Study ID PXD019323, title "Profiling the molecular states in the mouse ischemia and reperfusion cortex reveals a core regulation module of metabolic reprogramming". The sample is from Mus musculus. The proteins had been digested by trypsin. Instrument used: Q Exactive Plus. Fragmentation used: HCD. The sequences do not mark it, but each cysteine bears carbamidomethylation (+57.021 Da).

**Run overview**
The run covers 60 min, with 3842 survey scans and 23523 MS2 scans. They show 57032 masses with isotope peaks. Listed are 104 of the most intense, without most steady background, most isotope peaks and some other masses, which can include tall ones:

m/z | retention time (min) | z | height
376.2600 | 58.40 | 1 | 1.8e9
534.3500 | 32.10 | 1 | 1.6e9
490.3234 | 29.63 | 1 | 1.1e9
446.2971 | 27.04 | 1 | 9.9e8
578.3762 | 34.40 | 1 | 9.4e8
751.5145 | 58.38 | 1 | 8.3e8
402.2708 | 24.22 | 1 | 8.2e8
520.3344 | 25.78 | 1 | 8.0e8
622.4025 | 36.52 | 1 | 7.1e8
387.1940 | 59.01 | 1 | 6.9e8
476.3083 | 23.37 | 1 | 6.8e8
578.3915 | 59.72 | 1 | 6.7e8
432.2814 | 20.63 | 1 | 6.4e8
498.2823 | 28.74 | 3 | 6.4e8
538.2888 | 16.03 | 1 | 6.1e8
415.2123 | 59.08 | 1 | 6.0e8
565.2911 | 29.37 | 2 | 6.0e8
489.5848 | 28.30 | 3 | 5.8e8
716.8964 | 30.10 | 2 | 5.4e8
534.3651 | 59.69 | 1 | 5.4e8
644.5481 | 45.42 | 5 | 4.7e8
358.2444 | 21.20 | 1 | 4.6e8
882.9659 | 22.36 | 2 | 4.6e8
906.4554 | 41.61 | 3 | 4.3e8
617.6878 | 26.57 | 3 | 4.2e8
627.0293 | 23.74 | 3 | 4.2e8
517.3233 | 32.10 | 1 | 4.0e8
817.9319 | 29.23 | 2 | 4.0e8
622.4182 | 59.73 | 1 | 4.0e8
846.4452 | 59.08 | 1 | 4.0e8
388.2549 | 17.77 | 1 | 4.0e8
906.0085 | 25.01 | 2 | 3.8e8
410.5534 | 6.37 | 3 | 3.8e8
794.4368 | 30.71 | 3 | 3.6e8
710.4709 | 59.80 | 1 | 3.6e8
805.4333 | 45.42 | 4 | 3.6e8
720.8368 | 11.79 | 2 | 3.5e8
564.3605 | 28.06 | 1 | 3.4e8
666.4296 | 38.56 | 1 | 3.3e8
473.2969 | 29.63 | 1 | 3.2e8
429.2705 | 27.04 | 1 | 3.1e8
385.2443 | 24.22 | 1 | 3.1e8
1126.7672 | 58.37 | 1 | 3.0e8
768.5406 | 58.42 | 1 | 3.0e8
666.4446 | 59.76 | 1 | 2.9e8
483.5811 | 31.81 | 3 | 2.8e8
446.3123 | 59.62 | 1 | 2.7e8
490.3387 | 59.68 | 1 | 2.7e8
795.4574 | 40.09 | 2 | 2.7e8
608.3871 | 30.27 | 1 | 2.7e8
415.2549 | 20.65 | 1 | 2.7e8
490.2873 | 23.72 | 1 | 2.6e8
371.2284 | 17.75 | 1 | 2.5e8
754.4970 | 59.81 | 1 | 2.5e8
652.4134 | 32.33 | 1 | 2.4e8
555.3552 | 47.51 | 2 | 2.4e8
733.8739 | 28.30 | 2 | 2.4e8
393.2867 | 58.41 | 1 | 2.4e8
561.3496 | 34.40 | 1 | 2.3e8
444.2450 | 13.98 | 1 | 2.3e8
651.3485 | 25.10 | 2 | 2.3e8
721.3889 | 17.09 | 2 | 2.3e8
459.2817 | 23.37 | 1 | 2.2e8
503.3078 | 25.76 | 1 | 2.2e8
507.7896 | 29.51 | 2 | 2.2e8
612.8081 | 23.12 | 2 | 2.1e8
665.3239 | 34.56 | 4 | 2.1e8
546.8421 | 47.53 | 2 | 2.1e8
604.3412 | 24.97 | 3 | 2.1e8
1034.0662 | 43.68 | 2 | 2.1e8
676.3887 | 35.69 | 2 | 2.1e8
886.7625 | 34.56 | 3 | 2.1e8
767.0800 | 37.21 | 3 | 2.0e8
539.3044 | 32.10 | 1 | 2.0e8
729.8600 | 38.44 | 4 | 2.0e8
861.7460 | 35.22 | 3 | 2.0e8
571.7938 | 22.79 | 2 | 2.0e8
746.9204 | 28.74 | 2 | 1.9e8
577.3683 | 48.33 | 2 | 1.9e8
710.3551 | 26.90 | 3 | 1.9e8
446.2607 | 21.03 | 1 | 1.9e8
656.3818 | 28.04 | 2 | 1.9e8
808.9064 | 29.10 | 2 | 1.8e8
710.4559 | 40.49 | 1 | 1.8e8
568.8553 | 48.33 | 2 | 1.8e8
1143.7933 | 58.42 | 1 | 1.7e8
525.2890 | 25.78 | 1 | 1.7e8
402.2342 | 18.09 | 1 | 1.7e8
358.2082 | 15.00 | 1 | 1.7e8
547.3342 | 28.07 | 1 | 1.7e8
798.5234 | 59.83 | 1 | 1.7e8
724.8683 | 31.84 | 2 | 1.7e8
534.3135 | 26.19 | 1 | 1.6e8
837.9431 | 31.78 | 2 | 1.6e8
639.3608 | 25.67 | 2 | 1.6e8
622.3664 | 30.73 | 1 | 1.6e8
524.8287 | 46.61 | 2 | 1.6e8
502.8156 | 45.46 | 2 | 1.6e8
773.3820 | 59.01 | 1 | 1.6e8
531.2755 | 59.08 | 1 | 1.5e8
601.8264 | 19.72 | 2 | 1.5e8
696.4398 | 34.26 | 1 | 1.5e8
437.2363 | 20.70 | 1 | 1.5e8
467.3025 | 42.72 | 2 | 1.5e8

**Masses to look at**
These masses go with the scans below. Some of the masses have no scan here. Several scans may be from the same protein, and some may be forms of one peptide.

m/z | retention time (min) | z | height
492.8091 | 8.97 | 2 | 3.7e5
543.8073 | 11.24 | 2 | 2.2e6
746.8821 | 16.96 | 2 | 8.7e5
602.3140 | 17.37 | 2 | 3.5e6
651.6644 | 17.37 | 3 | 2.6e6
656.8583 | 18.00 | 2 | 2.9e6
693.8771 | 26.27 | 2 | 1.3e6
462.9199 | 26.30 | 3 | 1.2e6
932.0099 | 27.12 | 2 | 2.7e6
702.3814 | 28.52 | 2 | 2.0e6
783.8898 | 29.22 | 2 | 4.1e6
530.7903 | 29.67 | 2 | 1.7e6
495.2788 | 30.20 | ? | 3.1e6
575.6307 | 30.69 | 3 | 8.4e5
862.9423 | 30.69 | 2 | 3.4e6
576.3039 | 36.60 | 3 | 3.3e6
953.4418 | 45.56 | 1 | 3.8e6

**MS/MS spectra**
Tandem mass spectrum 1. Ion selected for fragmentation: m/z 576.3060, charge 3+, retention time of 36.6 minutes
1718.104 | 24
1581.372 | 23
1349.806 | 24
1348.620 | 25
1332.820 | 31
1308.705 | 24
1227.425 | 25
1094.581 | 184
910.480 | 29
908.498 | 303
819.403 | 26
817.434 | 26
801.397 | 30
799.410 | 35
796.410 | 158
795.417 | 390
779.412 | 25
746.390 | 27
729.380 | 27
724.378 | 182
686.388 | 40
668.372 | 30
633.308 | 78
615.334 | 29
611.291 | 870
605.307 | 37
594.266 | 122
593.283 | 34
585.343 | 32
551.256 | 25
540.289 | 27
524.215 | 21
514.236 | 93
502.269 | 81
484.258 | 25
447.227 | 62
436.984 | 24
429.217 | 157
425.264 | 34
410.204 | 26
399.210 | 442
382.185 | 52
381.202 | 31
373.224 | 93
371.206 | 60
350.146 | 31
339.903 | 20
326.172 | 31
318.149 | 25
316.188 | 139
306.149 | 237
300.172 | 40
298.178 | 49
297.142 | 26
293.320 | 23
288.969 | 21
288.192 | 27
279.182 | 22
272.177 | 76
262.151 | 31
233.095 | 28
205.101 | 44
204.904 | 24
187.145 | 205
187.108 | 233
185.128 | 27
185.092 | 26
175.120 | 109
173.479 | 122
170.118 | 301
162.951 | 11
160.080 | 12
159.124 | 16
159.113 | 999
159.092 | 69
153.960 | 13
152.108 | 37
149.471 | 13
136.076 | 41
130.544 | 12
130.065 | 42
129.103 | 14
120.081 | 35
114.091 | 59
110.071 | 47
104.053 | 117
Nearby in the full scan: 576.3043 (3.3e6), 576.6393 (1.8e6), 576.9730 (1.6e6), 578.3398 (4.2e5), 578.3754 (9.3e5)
Annotated peaks: 104.053 -> imm M | 110.071 -> imm H | 159.092 -> imm W | 159.113 -> a2 | 175.120 -> y1 | 185.128 -> int(LA) | 187.108 -> b2 | 205.101 -> int(MT-28) | 233.095 -> int(MT) | 262.151 -> y2 | 272.177 -> int(WL-28) | 288.192 -> int(TK(hib)-28) | 297.142 -> y5-18^2+ | 298.178 -> int(TK(hib)-18) | 300.172 -> int(WL) | 306.149 -> y5^2+ | 316.188 -> int(TK(hib)) | 318.149 -> b3 | 326.172 -> int(IPD) | 350.146 -> int(PDH) | 371.206 -> int(WLA) | 381.202 -> y3-18 | 382.185 -> y3-17 | 399.210 -> y3 | 410.204 -> b6^2+ | 429.217 -> int(MTK(hib)-18) | 447.227 -> int(MTK(hib)) | 502.269 -> b8^2+ | 514.236 -> y4 | 585.343 -> int(K(hib)WLA) | 593.283 -> y5-18 | 594.266 -> y5-17 | 611.291 -> y5 | 633.308 -> int(MTK(hib)W) | 724.378 -> y6 | 795.417 -> y7 | 801.397 -> b6-18 | 819.403 -> b6 | 908.498 -> y8 | 1094.581 -> y9 | 1308.705 -> y10
Candidate: SVMTK(hib)WLAIPDHSR - 85% / something unlisted - 15%

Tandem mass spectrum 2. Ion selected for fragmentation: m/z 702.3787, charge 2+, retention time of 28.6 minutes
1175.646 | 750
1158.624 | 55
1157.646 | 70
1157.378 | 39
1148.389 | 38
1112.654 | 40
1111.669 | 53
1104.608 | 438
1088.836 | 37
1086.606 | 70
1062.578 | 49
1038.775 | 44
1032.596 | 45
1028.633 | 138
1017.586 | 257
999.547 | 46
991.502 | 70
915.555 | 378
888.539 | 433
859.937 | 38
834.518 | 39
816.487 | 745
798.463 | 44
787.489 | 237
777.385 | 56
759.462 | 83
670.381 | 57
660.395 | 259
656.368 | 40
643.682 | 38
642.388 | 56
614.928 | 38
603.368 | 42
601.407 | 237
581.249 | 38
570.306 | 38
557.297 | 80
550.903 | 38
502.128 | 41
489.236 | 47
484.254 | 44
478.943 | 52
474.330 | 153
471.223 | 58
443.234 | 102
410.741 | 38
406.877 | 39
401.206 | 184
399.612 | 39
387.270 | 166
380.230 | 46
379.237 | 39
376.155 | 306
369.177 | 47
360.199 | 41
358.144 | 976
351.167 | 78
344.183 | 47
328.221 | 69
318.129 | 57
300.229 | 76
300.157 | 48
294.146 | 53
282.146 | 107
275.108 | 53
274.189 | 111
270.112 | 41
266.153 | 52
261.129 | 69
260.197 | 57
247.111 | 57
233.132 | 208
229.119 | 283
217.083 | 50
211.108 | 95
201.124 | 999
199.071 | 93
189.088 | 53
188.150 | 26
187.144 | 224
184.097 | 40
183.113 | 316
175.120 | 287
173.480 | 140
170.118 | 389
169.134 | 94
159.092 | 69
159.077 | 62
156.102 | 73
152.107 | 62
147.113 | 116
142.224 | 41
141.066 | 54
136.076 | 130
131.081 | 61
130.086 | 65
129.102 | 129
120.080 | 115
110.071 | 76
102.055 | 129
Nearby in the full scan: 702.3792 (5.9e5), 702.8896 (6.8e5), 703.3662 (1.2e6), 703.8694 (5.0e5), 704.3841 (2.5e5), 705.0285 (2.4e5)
Annotated peaks: 102.055 -> a1 | 159.092 -> imm W | 175.120 -> y1 | 201.124 -> a2 | 211.108 -> b2-18 | 229.119 -> b2 | 274.189 -> y2 | 282.146 -> b3-18 | 300.157 -> b3 | 318.129 -> int(SET) | 369.177 -> b4-18 | 387.270 -> y3 | 601.407 -> y4 | 787.489 -> y5 | 888.539 -> y6 | 1017.586 -> y7 | 1086.606 -> y8-18 | 1104.608 -> y8 | 1157.646 -> y9-18 | 1158.624 -> y9-17 | 1175.646 -> y9
Candidate: EVASETWK(hib)IVR - 90%

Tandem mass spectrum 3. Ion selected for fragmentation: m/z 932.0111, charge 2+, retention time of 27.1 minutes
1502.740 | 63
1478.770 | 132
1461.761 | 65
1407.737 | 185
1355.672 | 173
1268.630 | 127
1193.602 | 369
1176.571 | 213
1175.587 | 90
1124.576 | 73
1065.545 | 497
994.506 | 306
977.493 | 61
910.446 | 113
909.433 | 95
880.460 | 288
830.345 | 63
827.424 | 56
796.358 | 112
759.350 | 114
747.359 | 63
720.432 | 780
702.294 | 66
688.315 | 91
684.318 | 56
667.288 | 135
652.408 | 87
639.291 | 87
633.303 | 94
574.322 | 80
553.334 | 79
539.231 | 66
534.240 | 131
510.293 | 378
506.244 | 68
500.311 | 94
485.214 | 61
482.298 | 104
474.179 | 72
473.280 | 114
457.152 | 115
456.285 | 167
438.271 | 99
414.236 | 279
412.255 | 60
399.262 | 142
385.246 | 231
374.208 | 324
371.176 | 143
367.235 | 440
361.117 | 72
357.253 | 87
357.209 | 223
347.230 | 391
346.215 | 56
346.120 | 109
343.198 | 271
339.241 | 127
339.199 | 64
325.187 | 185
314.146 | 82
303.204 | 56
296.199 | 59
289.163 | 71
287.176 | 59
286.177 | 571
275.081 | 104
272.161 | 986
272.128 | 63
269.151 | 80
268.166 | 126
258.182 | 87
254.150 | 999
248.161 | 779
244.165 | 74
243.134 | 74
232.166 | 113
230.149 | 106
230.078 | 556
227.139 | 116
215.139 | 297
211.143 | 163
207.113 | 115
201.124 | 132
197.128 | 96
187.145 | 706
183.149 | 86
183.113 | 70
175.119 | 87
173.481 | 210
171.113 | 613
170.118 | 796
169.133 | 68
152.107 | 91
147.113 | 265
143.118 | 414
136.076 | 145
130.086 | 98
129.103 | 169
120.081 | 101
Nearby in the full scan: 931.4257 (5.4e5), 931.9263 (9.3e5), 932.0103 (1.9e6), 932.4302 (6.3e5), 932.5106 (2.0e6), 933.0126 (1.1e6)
Annotated peaks: 129.103 -> y1-18 | 130.086 -> y1-17 | 136.076 -> imm Y | 143.118 -> a2 | 147.113 -> y1 | 171.113 -> b2 | 183.113 -> int(VT-18) | 183.149 -> int(PL-28) | 187.145 -> int(TI-28) | 197.128 -> int(TI-18) | 201.124 -> int(VT) | 211.143 -> int(PL) | 215.139 -> int(TI) | 230.149 -> y2-18 | 244.165 -> a3 | 248.161 -> y2 | 254.150 -> b3-18 | 258.182 -> int(AK(hib)-28) | 272.161 -> b3 | 275.081 -> int(NC) | 286.177 -> int(AK(hib)) | 314.146 -> int(QAN) | 343.198 -> int(K(hib)Q) | 346.120 -> int(ANC) | 347.230 -> y3 | 357.253 -> a4 | 367.235 -> b4-18 | 371.176 -> int(CPL) | 374.208 -> int(PLY) | 385.246 -> b4 | 399.262 -> int(IAK(hib)) | 414.236 -> int(AK(hib)Q) | 438.271 -> b5-18 | 456.285 -> b5 | 473.280 -> int(PLYV) | 474.179 -> int(QANC) | 500.311 -> int(TIAK(hib)) | 510.293 -> y4 | 534.240 -> int(CPLY) | 574.322 -> int(PLYVT) | 652.408 -> b6-18 | 720.432 -> y6 | 880.460 -> y7 | 994.506 -> y8 | 1065.545 -> y9 | 1175.587 -> y10-18 | 1176.571 -> y10-17 | 1193.602 -> y10 | 1407.737 -> y11 | 1478.770 -> y12
Candidate: AVTIAK(hib)QANCPLYVTK - 90%

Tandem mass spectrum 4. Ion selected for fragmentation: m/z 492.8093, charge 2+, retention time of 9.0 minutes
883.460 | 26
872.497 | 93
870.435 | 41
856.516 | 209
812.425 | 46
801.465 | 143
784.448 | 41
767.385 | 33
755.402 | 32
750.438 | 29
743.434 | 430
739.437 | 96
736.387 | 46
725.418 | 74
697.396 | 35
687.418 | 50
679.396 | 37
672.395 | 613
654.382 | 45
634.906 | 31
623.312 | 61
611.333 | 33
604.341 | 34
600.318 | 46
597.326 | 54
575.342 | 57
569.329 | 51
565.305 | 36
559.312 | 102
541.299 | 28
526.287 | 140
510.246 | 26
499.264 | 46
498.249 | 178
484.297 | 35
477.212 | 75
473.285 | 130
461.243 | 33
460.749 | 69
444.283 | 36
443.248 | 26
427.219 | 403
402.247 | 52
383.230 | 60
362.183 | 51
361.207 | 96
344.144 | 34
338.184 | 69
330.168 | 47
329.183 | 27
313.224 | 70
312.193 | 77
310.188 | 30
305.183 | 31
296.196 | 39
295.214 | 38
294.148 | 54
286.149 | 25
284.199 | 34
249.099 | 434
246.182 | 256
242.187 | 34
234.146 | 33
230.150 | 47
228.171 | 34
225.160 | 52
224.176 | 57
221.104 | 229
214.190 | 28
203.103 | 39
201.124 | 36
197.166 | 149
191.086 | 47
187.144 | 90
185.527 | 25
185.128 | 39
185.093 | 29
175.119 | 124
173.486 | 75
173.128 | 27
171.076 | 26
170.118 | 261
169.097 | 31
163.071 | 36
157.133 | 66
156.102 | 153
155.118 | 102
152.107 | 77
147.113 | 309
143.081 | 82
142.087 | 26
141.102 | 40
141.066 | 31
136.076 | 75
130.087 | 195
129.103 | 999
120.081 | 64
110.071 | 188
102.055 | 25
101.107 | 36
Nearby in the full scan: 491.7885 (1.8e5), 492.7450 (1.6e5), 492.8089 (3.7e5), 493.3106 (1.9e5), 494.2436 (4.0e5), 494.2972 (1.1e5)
Annotated peaks: 101.107 -> a1 | 129.103 -> y1-18 | 130.087 -> y1-17 | 147.113 -> y1 | 214.190 -> a2 | 224.176 -> b2-18 | 225.160 -> b2-17 | 228.171 -> y2-18 | 242.187 -> b2 | 246.182 -> y2 | 295.214 -> b3-18 | 296.196 -> b3-17 | 313.224 -> b3 | 361.207 -> y3 | 383.230 -> int(APK(hib)) | 427.219 -> int(PK(hib)D) | 484.297 -> prec-17^2+ | 526.287 -> int(PK(hib)DV) | 575.342 -> y4 | 654.382 -> y5-18 | 672.395 -> y5 | 725.418 -> y6-18 | 739.437 -> b6 | 743.434 -> y6 | 856.516 -> y7
Candidate: KLAPK(hib)DVK - 90%

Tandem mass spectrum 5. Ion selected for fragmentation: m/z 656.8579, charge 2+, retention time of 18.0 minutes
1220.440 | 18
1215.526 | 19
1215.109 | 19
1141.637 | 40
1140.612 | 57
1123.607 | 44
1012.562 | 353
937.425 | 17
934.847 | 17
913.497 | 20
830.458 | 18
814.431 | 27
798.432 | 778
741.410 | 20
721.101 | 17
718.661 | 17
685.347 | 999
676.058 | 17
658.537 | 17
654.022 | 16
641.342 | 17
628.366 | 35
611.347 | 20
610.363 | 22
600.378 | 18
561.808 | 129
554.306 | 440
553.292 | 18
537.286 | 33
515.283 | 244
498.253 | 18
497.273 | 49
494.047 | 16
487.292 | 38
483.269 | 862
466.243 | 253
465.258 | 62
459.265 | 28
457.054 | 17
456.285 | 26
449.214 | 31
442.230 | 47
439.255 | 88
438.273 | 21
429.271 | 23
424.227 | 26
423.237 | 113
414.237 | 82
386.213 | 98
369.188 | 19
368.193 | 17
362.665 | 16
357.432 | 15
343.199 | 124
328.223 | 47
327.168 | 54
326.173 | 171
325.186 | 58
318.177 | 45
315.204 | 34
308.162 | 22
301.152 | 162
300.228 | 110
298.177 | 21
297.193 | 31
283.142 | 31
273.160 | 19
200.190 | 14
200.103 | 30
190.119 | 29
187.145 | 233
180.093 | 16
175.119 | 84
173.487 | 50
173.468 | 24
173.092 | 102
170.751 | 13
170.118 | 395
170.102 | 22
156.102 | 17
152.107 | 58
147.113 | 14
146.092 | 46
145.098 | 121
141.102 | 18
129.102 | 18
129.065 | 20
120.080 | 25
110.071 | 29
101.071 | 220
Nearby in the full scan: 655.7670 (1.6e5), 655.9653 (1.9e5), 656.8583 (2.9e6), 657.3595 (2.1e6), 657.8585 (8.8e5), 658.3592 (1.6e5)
Annotated peaks: 101.071 -> imm Q | 145.098 -> a2 | 173.092 -> b2 | 175.119 -> y1 | 200.103 -> int(AQ) | 273.160 -> a3 | 283.142 -> b3-18 | 300.228 -> int(K(hib)I-28) | 301.152 -> b3 | 315.204 -> int(QK(hib)-28) | 328.223 -> int(K(hib)I) | 343.199 -> int(QK(hib)) | 369.188 -> y4-17 | 386.213 -> y4 | 414.237 -> int(AQK(hib)) | 456.285 -> int(QK(hib)I) | 459.265 -> int(K(hib)IM) | 466.243 -> y5-17 | 483.269 -> y5 | 497.273 -> b4-18 | 498.253 -> b4-17 | 515.283 -> b4 | 537.286 -> y6-17 | 554.306 -> y6 | 610.363 -> b5-18 | 611.347 -> b5-17 | 628.366 -> b5 | 685.347 -> y7 | 798.432 -> y8 | 1012.562 -> y9 | 1123.607 -> y10-17 | 1140.612 -> y10
Candidate: TAQK(hib)IMAPPGGR - 90%

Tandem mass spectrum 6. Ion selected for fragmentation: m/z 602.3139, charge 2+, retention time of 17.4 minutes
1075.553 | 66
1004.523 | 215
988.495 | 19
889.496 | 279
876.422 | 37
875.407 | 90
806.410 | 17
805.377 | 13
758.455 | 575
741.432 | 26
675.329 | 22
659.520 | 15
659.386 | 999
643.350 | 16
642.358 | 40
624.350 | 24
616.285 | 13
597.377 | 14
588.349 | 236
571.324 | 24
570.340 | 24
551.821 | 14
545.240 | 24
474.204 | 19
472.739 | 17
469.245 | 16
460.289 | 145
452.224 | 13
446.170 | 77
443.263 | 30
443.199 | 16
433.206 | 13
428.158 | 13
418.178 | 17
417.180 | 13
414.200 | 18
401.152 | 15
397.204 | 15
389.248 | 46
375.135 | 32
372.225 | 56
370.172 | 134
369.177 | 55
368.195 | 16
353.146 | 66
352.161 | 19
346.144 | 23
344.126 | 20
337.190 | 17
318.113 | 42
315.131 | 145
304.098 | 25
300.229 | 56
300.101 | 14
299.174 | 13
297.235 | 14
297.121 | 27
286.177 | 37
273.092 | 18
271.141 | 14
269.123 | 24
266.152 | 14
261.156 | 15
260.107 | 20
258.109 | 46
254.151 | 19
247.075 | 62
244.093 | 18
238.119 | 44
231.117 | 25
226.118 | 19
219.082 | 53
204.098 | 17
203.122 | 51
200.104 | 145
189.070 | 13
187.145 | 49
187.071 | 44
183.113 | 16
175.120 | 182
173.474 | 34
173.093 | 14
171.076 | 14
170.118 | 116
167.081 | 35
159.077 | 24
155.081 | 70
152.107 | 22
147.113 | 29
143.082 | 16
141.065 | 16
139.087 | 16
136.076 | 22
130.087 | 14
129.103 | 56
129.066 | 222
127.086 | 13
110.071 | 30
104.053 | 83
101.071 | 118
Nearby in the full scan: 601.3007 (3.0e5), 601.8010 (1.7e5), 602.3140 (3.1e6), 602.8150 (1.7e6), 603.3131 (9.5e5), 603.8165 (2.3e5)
Annotated peaks: 101.071 -> a2 | 104.053 -> imm M | 129.066 -> b2 | 143.082 -> int(AA) | 159.077 -> int(AD-28) | 175.120 -> y1 | 187.071 -> int(AD) | 200.104 -> b3 | 203.122 -> int(MV-28) | 219.082 -> int(DM-28) | 231.117 -> int(MV) | 247.075 -> int(DM) | 258.109 -> int(AAD) | 271.141 -> int(AQA) | 286.177 -> int(AK(hib)) | 297.121 -> b4-18 | 299.174 -> int(VAQ) | 315.131 -> b4 | 318.113 -> int(ADM) | 346.144 -> int(DMV) | 372.225 -> y2-17 | 389.248 -> y2 | 417.180 -> int(ADMV) | 418.178 -> a5 | 428.158 -> b5-18 | 443.263 -> y3-17 | 446.170 -> b5 | 460.289 -> y3 | 545.240 -> b6 | 570.340 -> y4-18 | 571.324 -> y4-17 | 588.349 -> y4 | 642.358 -> y5-17 | 659.386 -> y5 | 741.432 -> y6-17 | 758.455 -> y6 | 889.496 -> y7 | 1004.523 -> y8 | 1075.553 -> y9
Candidate: GAADMVAQAK(hib)R - 90%

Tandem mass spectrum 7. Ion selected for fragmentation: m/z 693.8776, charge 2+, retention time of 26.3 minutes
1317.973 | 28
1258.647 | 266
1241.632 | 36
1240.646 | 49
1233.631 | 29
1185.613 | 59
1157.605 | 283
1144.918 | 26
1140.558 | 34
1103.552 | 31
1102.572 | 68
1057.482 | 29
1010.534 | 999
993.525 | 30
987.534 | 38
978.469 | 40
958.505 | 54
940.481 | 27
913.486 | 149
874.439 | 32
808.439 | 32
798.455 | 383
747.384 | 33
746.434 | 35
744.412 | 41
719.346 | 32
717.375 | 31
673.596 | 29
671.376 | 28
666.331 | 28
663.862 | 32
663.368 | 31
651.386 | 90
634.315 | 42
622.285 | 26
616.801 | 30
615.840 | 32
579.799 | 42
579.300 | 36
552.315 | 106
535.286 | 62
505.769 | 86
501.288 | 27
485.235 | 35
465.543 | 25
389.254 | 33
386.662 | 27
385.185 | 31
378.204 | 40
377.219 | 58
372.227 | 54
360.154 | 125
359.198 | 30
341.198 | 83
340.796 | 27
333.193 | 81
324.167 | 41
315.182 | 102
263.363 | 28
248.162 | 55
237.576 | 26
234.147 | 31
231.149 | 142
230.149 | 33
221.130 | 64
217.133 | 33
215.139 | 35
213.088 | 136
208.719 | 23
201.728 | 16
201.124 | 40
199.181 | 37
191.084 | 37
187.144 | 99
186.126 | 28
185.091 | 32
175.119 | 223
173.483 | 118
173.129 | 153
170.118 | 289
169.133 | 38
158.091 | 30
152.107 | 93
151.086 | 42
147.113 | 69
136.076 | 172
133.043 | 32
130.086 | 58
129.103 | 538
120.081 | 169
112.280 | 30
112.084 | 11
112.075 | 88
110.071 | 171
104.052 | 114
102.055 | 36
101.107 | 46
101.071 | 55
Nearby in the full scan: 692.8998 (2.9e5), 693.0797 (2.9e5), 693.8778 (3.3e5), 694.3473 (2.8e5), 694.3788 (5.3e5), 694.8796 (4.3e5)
Annotated peaks: 101.107 -> a1 | 120.081 -> imm F | 136.076 -> imm Y | 158.091 -> y1-17 | 175.119 -> y1 | 185.091 -> int(PD-28) | 213.088 -> int(PD) | 230.149 -> b2 | 360.154 -> int(FPD) | 372.227 -> y2-17 | 377.219 -> b3 | 378.204 -> int(YK(hib)) | 389.254 -> y2 | 505.769 -> y7^2+ | 535.286 -> y3-17 | 552.315 -> y3 | 579.300 -> y8^2+ | 579.799 -> y8^2+ 13C | 622.285 -> int(PDFVY) | 651.386 -> y4 | 719.346 -> b6-17 | 798.455 -> y5 | 913.486 -> y6 | 1010.534 -> y7 | 1140.558 -> y8-17 | 1157.605 -> y8 | 1240.646 -> y9-18 | 1241.632 -> y9-17 | 1258.647 -> y9
Candidate: KTFPDFVYK(hib)R - 90%

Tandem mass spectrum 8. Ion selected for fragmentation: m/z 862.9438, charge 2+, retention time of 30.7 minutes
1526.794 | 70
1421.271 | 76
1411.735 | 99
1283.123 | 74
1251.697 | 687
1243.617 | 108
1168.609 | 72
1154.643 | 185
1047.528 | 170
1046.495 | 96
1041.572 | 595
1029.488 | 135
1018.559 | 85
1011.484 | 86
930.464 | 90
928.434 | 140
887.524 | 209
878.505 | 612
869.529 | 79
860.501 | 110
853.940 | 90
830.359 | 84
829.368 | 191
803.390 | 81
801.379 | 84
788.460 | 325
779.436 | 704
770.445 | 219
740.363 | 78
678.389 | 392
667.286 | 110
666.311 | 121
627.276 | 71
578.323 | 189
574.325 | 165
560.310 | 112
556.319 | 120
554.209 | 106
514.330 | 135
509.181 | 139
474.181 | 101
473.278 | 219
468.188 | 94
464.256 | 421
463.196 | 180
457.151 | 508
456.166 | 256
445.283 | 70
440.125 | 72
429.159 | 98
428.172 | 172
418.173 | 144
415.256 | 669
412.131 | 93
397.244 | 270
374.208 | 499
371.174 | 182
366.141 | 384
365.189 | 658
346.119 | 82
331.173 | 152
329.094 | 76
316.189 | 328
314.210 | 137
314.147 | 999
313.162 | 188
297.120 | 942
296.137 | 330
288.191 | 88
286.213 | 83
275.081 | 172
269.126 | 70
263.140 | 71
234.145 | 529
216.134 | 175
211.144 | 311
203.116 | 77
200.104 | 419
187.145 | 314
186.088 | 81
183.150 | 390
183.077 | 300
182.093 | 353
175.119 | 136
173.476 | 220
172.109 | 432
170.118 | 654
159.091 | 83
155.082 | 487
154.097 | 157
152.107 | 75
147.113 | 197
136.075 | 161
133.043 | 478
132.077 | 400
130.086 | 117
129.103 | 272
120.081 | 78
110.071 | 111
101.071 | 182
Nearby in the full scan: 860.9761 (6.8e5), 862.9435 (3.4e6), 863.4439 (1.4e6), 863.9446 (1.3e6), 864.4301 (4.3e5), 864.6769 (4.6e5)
Annotated peaks: 101.071 -> a1 | 129.103 -> y1-18 | 130.086 -> y1-17 | 133.043 -> imm C(cam) | 136.075 -> imm Y | 147.113 -> y1 | 172.109 -> a2 | 182.093 -> b2-18 | 183.077 -> b2-17 | 183.150 -> int(PL-28) | 186.088 -> int(AN) | 200.104 -> b2 | 211.144 -> int(PL) | 216.134 -> y2-18 | 234.145 -> y2 | 263.140 -> int(YV) | 275.081 -> int(NC) | 286.213 -> int(K(hib)V-28) | 288.191 -> int(TK(hib)-28) | 296.137 -> b3-18 | 297.120 -> b3-17 | 314.147 -> b3 | 314.210 -> int(K(hib)V) | 316.189 -> int(TK(hib)) | 346.119 -> int(ANC) | 365.189 -> y3 | 371.174 -> int(CPL) | 374.208 -> int(PLY) | 397.244 -> int(VTK(hib)-18) | 415.256 -> int(VTK(hib)) | 456.166 -> b4-18 | 457.151 -> b4-17 | 464.256 -> y4 | 473.278 -> int(PLYV) | 474.181 -> b4 | 554.209 -> b5-17 | 574.325 -> int(PLYVT) | 578.323 -> int(YVTK(hib)) | 666.311 -> b6-18 | 667.286 -> b6-17 | 678.389 -> y5 | 779.436 -> y6 | 788.460 -> int(PLYVTK(hib)) | 829.368 -> b7-18 | 830.359 -> b7-17 | 853.940 -> prec-18^2+ | 860.501 -> y7-18 | 878.505 -> y7 | 928.434 -> b8-18 | 1029.488 -> b9-18 | 1041.572 -> y8 | 1154.643 -> y9 | 1243.617 -> b10-18 | 1251.697 -> y10 | 1411.735 -> y11
Candidate: QANCPLYVTK(hib)VMSK - 90%

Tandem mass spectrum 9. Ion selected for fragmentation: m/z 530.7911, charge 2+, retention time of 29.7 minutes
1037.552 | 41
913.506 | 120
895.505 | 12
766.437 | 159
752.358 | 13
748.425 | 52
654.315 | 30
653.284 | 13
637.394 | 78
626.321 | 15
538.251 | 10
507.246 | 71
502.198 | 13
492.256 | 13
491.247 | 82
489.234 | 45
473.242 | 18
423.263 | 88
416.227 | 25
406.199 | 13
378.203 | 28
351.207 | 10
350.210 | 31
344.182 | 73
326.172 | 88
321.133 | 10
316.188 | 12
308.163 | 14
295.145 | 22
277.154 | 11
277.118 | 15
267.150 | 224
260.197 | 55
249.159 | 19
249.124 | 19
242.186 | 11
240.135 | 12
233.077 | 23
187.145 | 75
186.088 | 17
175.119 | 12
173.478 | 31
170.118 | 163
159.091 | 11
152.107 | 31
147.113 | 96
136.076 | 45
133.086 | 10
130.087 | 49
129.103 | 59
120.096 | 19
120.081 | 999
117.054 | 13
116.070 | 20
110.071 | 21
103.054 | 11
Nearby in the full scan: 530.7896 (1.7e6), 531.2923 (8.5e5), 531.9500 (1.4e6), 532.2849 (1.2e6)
Annotated peaks: 120.081 -> imm F | 129.103 -> y1-18 | 130.087 -> y1-17 | 136.076 -> imm Y | 147.113 -> y1 | 242.186 -> y2-18 | 249.124 -> int(FE-28) | 249.159 -> int(YL-28) | 260.197 -> y2 | 267.150 -> a2 | 277.118 -> int(FE) | 277.154 -> int(YL) | 295.145 -> b2 | 316.188 -> int(EK(hib)-28) | 326.172 -> int(EK(hib)-18) | 344.182 -> int(EK(hib)) | 350.210 -> int(K(hib)Y-28) | 378.203 -> int(K(hib)Y) | 423.263 -> y3 | 489.234 -> int(EK(hib)Y-18) | 507.246 -> int(EK(hib)Y) | 637.394 -> y4 | 654.315 -> int(FEK(hib)Y) | 748.425 -> y5-18 | 766.437 -> y5 | 913.506 -> y6
Candidate: FFEK(hib)YLK - 90%

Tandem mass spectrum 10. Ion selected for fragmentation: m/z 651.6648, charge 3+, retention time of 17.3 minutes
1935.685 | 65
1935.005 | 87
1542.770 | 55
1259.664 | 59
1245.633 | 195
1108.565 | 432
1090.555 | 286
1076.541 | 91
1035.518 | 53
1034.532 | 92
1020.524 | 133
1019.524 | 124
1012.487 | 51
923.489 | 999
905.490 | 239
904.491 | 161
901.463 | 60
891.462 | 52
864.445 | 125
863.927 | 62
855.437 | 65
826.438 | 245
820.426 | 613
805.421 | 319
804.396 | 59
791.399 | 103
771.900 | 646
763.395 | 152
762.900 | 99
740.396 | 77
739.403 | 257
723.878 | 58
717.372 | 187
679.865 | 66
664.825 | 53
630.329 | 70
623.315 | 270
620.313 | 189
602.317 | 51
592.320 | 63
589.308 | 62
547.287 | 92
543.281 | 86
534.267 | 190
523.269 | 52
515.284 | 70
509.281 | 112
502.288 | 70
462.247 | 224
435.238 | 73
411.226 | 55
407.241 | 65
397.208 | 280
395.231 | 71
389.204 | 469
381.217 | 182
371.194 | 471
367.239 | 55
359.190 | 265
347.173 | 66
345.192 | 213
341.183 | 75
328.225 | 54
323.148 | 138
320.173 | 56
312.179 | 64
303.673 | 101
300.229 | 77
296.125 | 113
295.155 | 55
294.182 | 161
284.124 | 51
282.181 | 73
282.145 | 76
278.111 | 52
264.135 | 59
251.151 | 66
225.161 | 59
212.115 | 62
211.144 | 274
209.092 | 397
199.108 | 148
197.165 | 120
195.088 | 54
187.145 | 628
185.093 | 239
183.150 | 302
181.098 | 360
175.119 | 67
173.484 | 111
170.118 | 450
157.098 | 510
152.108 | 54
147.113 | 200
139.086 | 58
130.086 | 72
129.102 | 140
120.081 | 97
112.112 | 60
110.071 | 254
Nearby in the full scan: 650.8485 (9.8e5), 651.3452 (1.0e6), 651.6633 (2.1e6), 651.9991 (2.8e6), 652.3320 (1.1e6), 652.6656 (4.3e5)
Annotated peaks: 110.071 -> imm H | 120.081 -> imm F | 129.102 -> y1-18 | 130.086 -> y1-17 | 147.113 -> y1 | 157.098 -> int(PS-28) | 185.093 -> int(PS) | 195.088 -> int(HG) | 199.108 -> a2 | 209.092 -> b2-18 | 251.151 -> int(IH) | 264.135 -> int(PSP-18) | 282.145 -> int(PSP) | 294.182 -> y2 | 296.125 -> b3-18 | 323.148 -> int(HGQ) | 381.217 -> y3 | 395.231 -> int(PPSI) | 435.238 -> int(PSIH) | 462.247 -> y8^2+ | 543.281 -> int(PSSGK(hib)) | 547.287 -> y15^3+ | 589.308 -> int(PPSIHG) | 620.313 -> int(PSIHGQ) | 623.315 -> y11^2+ | 679.865 -> y12^2+ | 739.403 -> y6 | 762.900 -> y14-18^2+ | 763.395 -> y14-17^2+ | 771.900 -> y14^2+ | 820.426 -> y15^2+ | 826.438 -> y7 | 855.437 -> y16-17^2+ | 905.490 -> y8-18 | 923.489 -> y8 | 1012.487 -> b10-18 | 1034.532 -> y9-17 | 1090.555 -> y10-18 | 1108.565 -> y10 | 1245.633 -> y11 | 1542.770 -> y14
Candidate: EPSPPSIHGQPSSGK(hib)SFK - 85% / something unlisted - 15%

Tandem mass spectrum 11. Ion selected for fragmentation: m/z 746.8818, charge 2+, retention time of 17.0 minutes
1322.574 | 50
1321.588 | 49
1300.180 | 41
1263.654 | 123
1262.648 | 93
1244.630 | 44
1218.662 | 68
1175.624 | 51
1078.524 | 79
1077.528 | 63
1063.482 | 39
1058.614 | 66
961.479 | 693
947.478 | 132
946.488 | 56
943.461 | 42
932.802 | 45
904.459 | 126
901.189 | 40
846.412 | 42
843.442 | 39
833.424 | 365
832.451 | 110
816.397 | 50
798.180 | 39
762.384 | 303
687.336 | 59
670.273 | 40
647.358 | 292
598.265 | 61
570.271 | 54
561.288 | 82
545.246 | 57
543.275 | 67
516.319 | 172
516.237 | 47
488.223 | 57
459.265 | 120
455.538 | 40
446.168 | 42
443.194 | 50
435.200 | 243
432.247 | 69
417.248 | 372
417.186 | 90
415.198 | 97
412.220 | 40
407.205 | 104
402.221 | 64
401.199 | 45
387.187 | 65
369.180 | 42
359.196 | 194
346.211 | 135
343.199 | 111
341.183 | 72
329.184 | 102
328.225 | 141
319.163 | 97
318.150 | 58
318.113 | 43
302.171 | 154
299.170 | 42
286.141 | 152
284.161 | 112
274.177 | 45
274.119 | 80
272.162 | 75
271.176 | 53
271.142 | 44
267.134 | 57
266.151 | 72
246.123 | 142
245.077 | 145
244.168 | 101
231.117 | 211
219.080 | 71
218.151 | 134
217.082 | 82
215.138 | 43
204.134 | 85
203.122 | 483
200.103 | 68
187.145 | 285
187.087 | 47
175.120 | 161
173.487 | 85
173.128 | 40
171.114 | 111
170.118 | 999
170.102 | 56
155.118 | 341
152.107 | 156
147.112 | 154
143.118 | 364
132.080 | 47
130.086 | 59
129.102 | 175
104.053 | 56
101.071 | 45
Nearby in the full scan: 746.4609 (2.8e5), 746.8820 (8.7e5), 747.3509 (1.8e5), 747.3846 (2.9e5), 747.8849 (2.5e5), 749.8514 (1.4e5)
Annotated peaks: 101.071 -> imm Q | 104.053 -> imm M | 129.102 -> y1-18 | 130.086 -> y1-17 | 147.112 -> y1 | 200.103 -> int(GAA) | 203.122 -> a2 | 218.151 -> y2 | 231.117 -> b2 | 271.142 -> int(AQA) | 318.113 -> int(ADM) | 318.150 -> b3 | 329.184 -> y3-17 | 341.183 -> int(SK(hib)G-18) | 343.199 -> int(K(hib)GA) | 346.211 -> y3 | 359.196 -> int(SK(hib)G) | 415.198 -> b8-17^2+ | 417.248 -> y4 | 516.319 -> y5 | 647.358 -> y6 | 762.384 -> y7 | 816.397 -> y8-17 | 833.424 -> y8 | 846.412 -> b8 | 904.459 -> y9 | 943.461 -> y10-18 | 961.479 -> y10 | 1175.624 -> y11 | 1244.630 -> y12-18 | 1262.648 -> y12 | 1263.654 -> y12 13C
Candidate: VMSK(hib)GAADMVAQAK - 90%

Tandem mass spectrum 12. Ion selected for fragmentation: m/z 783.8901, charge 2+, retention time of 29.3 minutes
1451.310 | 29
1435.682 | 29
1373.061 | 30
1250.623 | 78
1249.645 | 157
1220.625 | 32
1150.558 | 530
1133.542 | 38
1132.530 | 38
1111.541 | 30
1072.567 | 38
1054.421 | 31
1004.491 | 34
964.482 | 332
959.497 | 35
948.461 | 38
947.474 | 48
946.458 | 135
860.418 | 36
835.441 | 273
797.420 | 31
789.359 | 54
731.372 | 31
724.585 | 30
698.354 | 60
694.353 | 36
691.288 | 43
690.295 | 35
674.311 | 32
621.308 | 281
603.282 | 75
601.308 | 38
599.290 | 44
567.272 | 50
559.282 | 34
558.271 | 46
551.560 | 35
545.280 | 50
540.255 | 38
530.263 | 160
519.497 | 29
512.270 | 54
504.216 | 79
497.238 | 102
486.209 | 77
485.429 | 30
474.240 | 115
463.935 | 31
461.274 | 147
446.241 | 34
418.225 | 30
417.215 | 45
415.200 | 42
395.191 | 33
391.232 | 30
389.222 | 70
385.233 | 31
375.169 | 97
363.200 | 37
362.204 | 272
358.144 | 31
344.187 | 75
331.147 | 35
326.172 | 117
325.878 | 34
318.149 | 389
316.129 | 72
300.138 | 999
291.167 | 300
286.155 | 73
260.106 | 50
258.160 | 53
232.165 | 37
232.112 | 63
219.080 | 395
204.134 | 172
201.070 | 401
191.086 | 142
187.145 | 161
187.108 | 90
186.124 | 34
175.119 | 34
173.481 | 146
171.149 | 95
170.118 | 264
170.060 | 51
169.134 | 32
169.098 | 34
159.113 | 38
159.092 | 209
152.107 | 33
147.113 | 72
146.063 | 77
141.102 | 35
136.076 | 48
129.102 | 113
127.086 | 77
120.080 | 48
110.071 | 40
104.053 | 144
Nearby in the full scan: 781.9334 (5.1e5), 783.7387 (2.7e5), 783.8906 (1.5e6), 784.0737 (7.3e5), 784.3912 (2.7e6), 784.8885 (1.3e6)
Annotated peaks: 104.053 -> imm M | 129.102 -> y1-18 | 147.113 -> y1 | 159.092 -> imm W | 186.124 -> y2-18 | 187.108 -> y2-17 | 191.086 -> a2 | 201.070 -> b2-18 | 204.134 -> y2 | 219.080 -> b2 | 232.112 -> int(CV-28) | 258.160 -> int(VW-28) | 260.106 -> int(CV) | 286.155 -> int(VW) | 291.167 -> y3 | 300.138 -> b3-18 | 316.129 -> int(WE) | 318.149 -> b3 | 331.147 -> int(CVA) | 344.187 -> y4-18 | 362.204 -> y4 | 375.169 -> int(K(hib)C) | 389.222 -> a4 | 415.200 -> int(VWE) | 417.215 -> b4 | 418.225 -> y7^2+ | 461.274 -> y5 | 474.240 -> int(K(hib)CV) | 504.216 -> int(EK(hib)C) | 530.263 -> int(WEK(hib)) | 545.280 -> int(K(hib)CVA) | 567.272 -> y9-17^2+ | 603.282 -> b9^2+ | 621.308 -> y6 | 690.295 -> int(WEK(hib)C) | 835.441 -> y7 | 946.458 -> b7 | 964.482 -> y8 | 1132.530 -> y9-18 | 1133.542 -> y9-17 | 1150.558 -> y9 | 1249.645 -> y10
Candidate: MSVVWEK(hib)CVASGK - 90%

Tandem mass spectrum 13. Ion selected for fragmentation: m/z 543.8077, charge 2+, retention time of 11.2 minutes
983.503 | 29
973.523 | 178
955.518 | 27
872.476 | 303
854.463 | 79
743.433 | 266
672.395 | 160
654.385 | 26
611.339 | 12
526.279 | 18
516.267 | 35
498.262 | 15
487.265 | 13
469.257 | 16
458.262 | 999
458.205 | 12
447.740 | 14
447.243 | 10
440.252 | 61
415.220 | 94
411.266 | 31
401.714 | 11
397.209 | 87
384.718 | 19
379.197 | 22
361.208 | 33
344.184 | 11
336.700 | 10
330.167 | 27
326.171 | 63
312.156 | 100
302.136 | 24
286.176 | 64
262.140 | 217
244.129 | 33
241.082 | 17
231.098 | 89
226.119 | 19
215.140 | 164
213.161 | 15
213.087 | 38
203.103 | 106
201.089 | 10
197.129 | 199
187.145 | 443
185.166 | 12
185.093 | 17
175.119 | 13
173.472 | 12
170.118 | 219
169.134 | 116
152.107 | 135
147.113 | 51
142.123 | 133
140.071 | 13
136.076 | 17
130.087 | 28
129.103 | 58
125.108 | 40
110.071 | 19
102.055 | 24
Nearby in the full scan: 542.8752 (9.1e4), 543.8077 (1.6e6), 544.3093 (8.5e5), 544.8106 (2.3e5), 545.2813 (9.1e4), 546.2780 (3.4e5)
Annotated peaks: 102.055 -> imm E | 129.103 -> y1-18 | 130.087 -> y1-17 | 147.113 -> y1 | 187.145 -> a2 | 197.129 -> b2-18 | 201.089 -> int(EA) | 203.103 -> int(TE-28) | 213.087 -> int(TE-18) | 215.140 -> b2 | 231.098 -> int(TE) | 244.129 -> y2-18 | 262.140 -> y2 | 286.176 -> int(AK(hib)) | 302.136 -> int(TEA) | 312.156 -> int(PVD) | 326.171 -> b3-18 | 336.700 -> y5^2+ | 344.184 -> b3 | 361.208 -> y3 | 397.209 -> b4-18 | 415.220 -> b4 | 440.252 -> y4-18 | 458.262 -> y4 | 487.265 -> y8^2+ | 516.267 -> int(TEAK(hib)) | 611.339 -> b5-18 | 654.385 -> y5-18 | 672.395 -> y5 | 743.433 -> y6 | 854.463 -> y7-18 | 872.476 -> y7 | 955.518 -> y8-18 | 973.523 -> y8
Candidate: LTEAK(hib)PVDK - 90%

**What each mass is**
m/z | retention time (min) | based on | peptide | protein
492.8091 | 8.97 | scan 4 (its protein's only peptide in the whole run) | KLAPK(hib)DVK | Actr1b (or a close relative) (rests on one peptide)
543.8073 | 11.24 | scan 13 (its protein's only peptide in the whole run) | LTEAK(hib)PVDK | Mrpl12 (rests on one peptide)
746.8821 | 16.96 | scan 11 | VMSK(hib)GAADMVAQAK | Dpysl4
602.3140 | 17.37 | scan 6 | GAADMVAQAK(hib)R | Dpysl4
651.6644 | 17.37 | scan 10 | EPSPPSIHGQPSSGK(hib)SFK | Ncam2
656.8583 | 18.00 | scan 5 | TAQK(hib)IMAPPGGR | Dpysl4
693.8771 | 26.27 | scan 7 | KTFPDFVYK(hib)R | Dpysl4
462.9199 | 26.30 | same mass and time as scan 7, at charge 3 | KTFPDFVYK(hib)R | Dpysl4
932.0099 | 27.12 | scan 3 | AVTIAK(hib)QANCPLYVTK | Dpysl4
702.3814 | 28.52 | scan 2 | EVASETWK(hib)IVR | Ncam2
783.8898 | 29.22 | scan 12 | MSVVWEK(hib)CVASGK | Dpysl4
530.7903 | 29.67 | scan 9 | FFEK(hib)YLK | RTRAF
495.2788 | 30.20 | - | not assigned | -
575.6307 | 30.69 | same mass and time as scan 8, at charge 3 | QANCPLYVTK(hib)VMSK | Dpysl4
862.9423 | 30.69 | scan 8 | QANCPLYVTK(hib)VMSK | Dpysl4
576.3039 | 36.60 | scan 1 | SVMTK(hib)WLAIPDHSR | Eci1
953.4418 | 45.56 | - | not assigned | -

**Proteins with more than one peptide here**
- Scans 2 and 10: 2 peptides of Neural cell adhesion molecule 2 (Ncam2, O35136). These scans cover residues 536-546 and 593-610 of its 837 residues.
- Scans 3, 5, 6, 7, 8, 11 and 12: 7 peptides of Dihydropyrimidinase-related protein 4 (Dpysl4, O35098). These scans cover residues 239-269, 362-374, 472-481 and 554-565 of its 572 residues.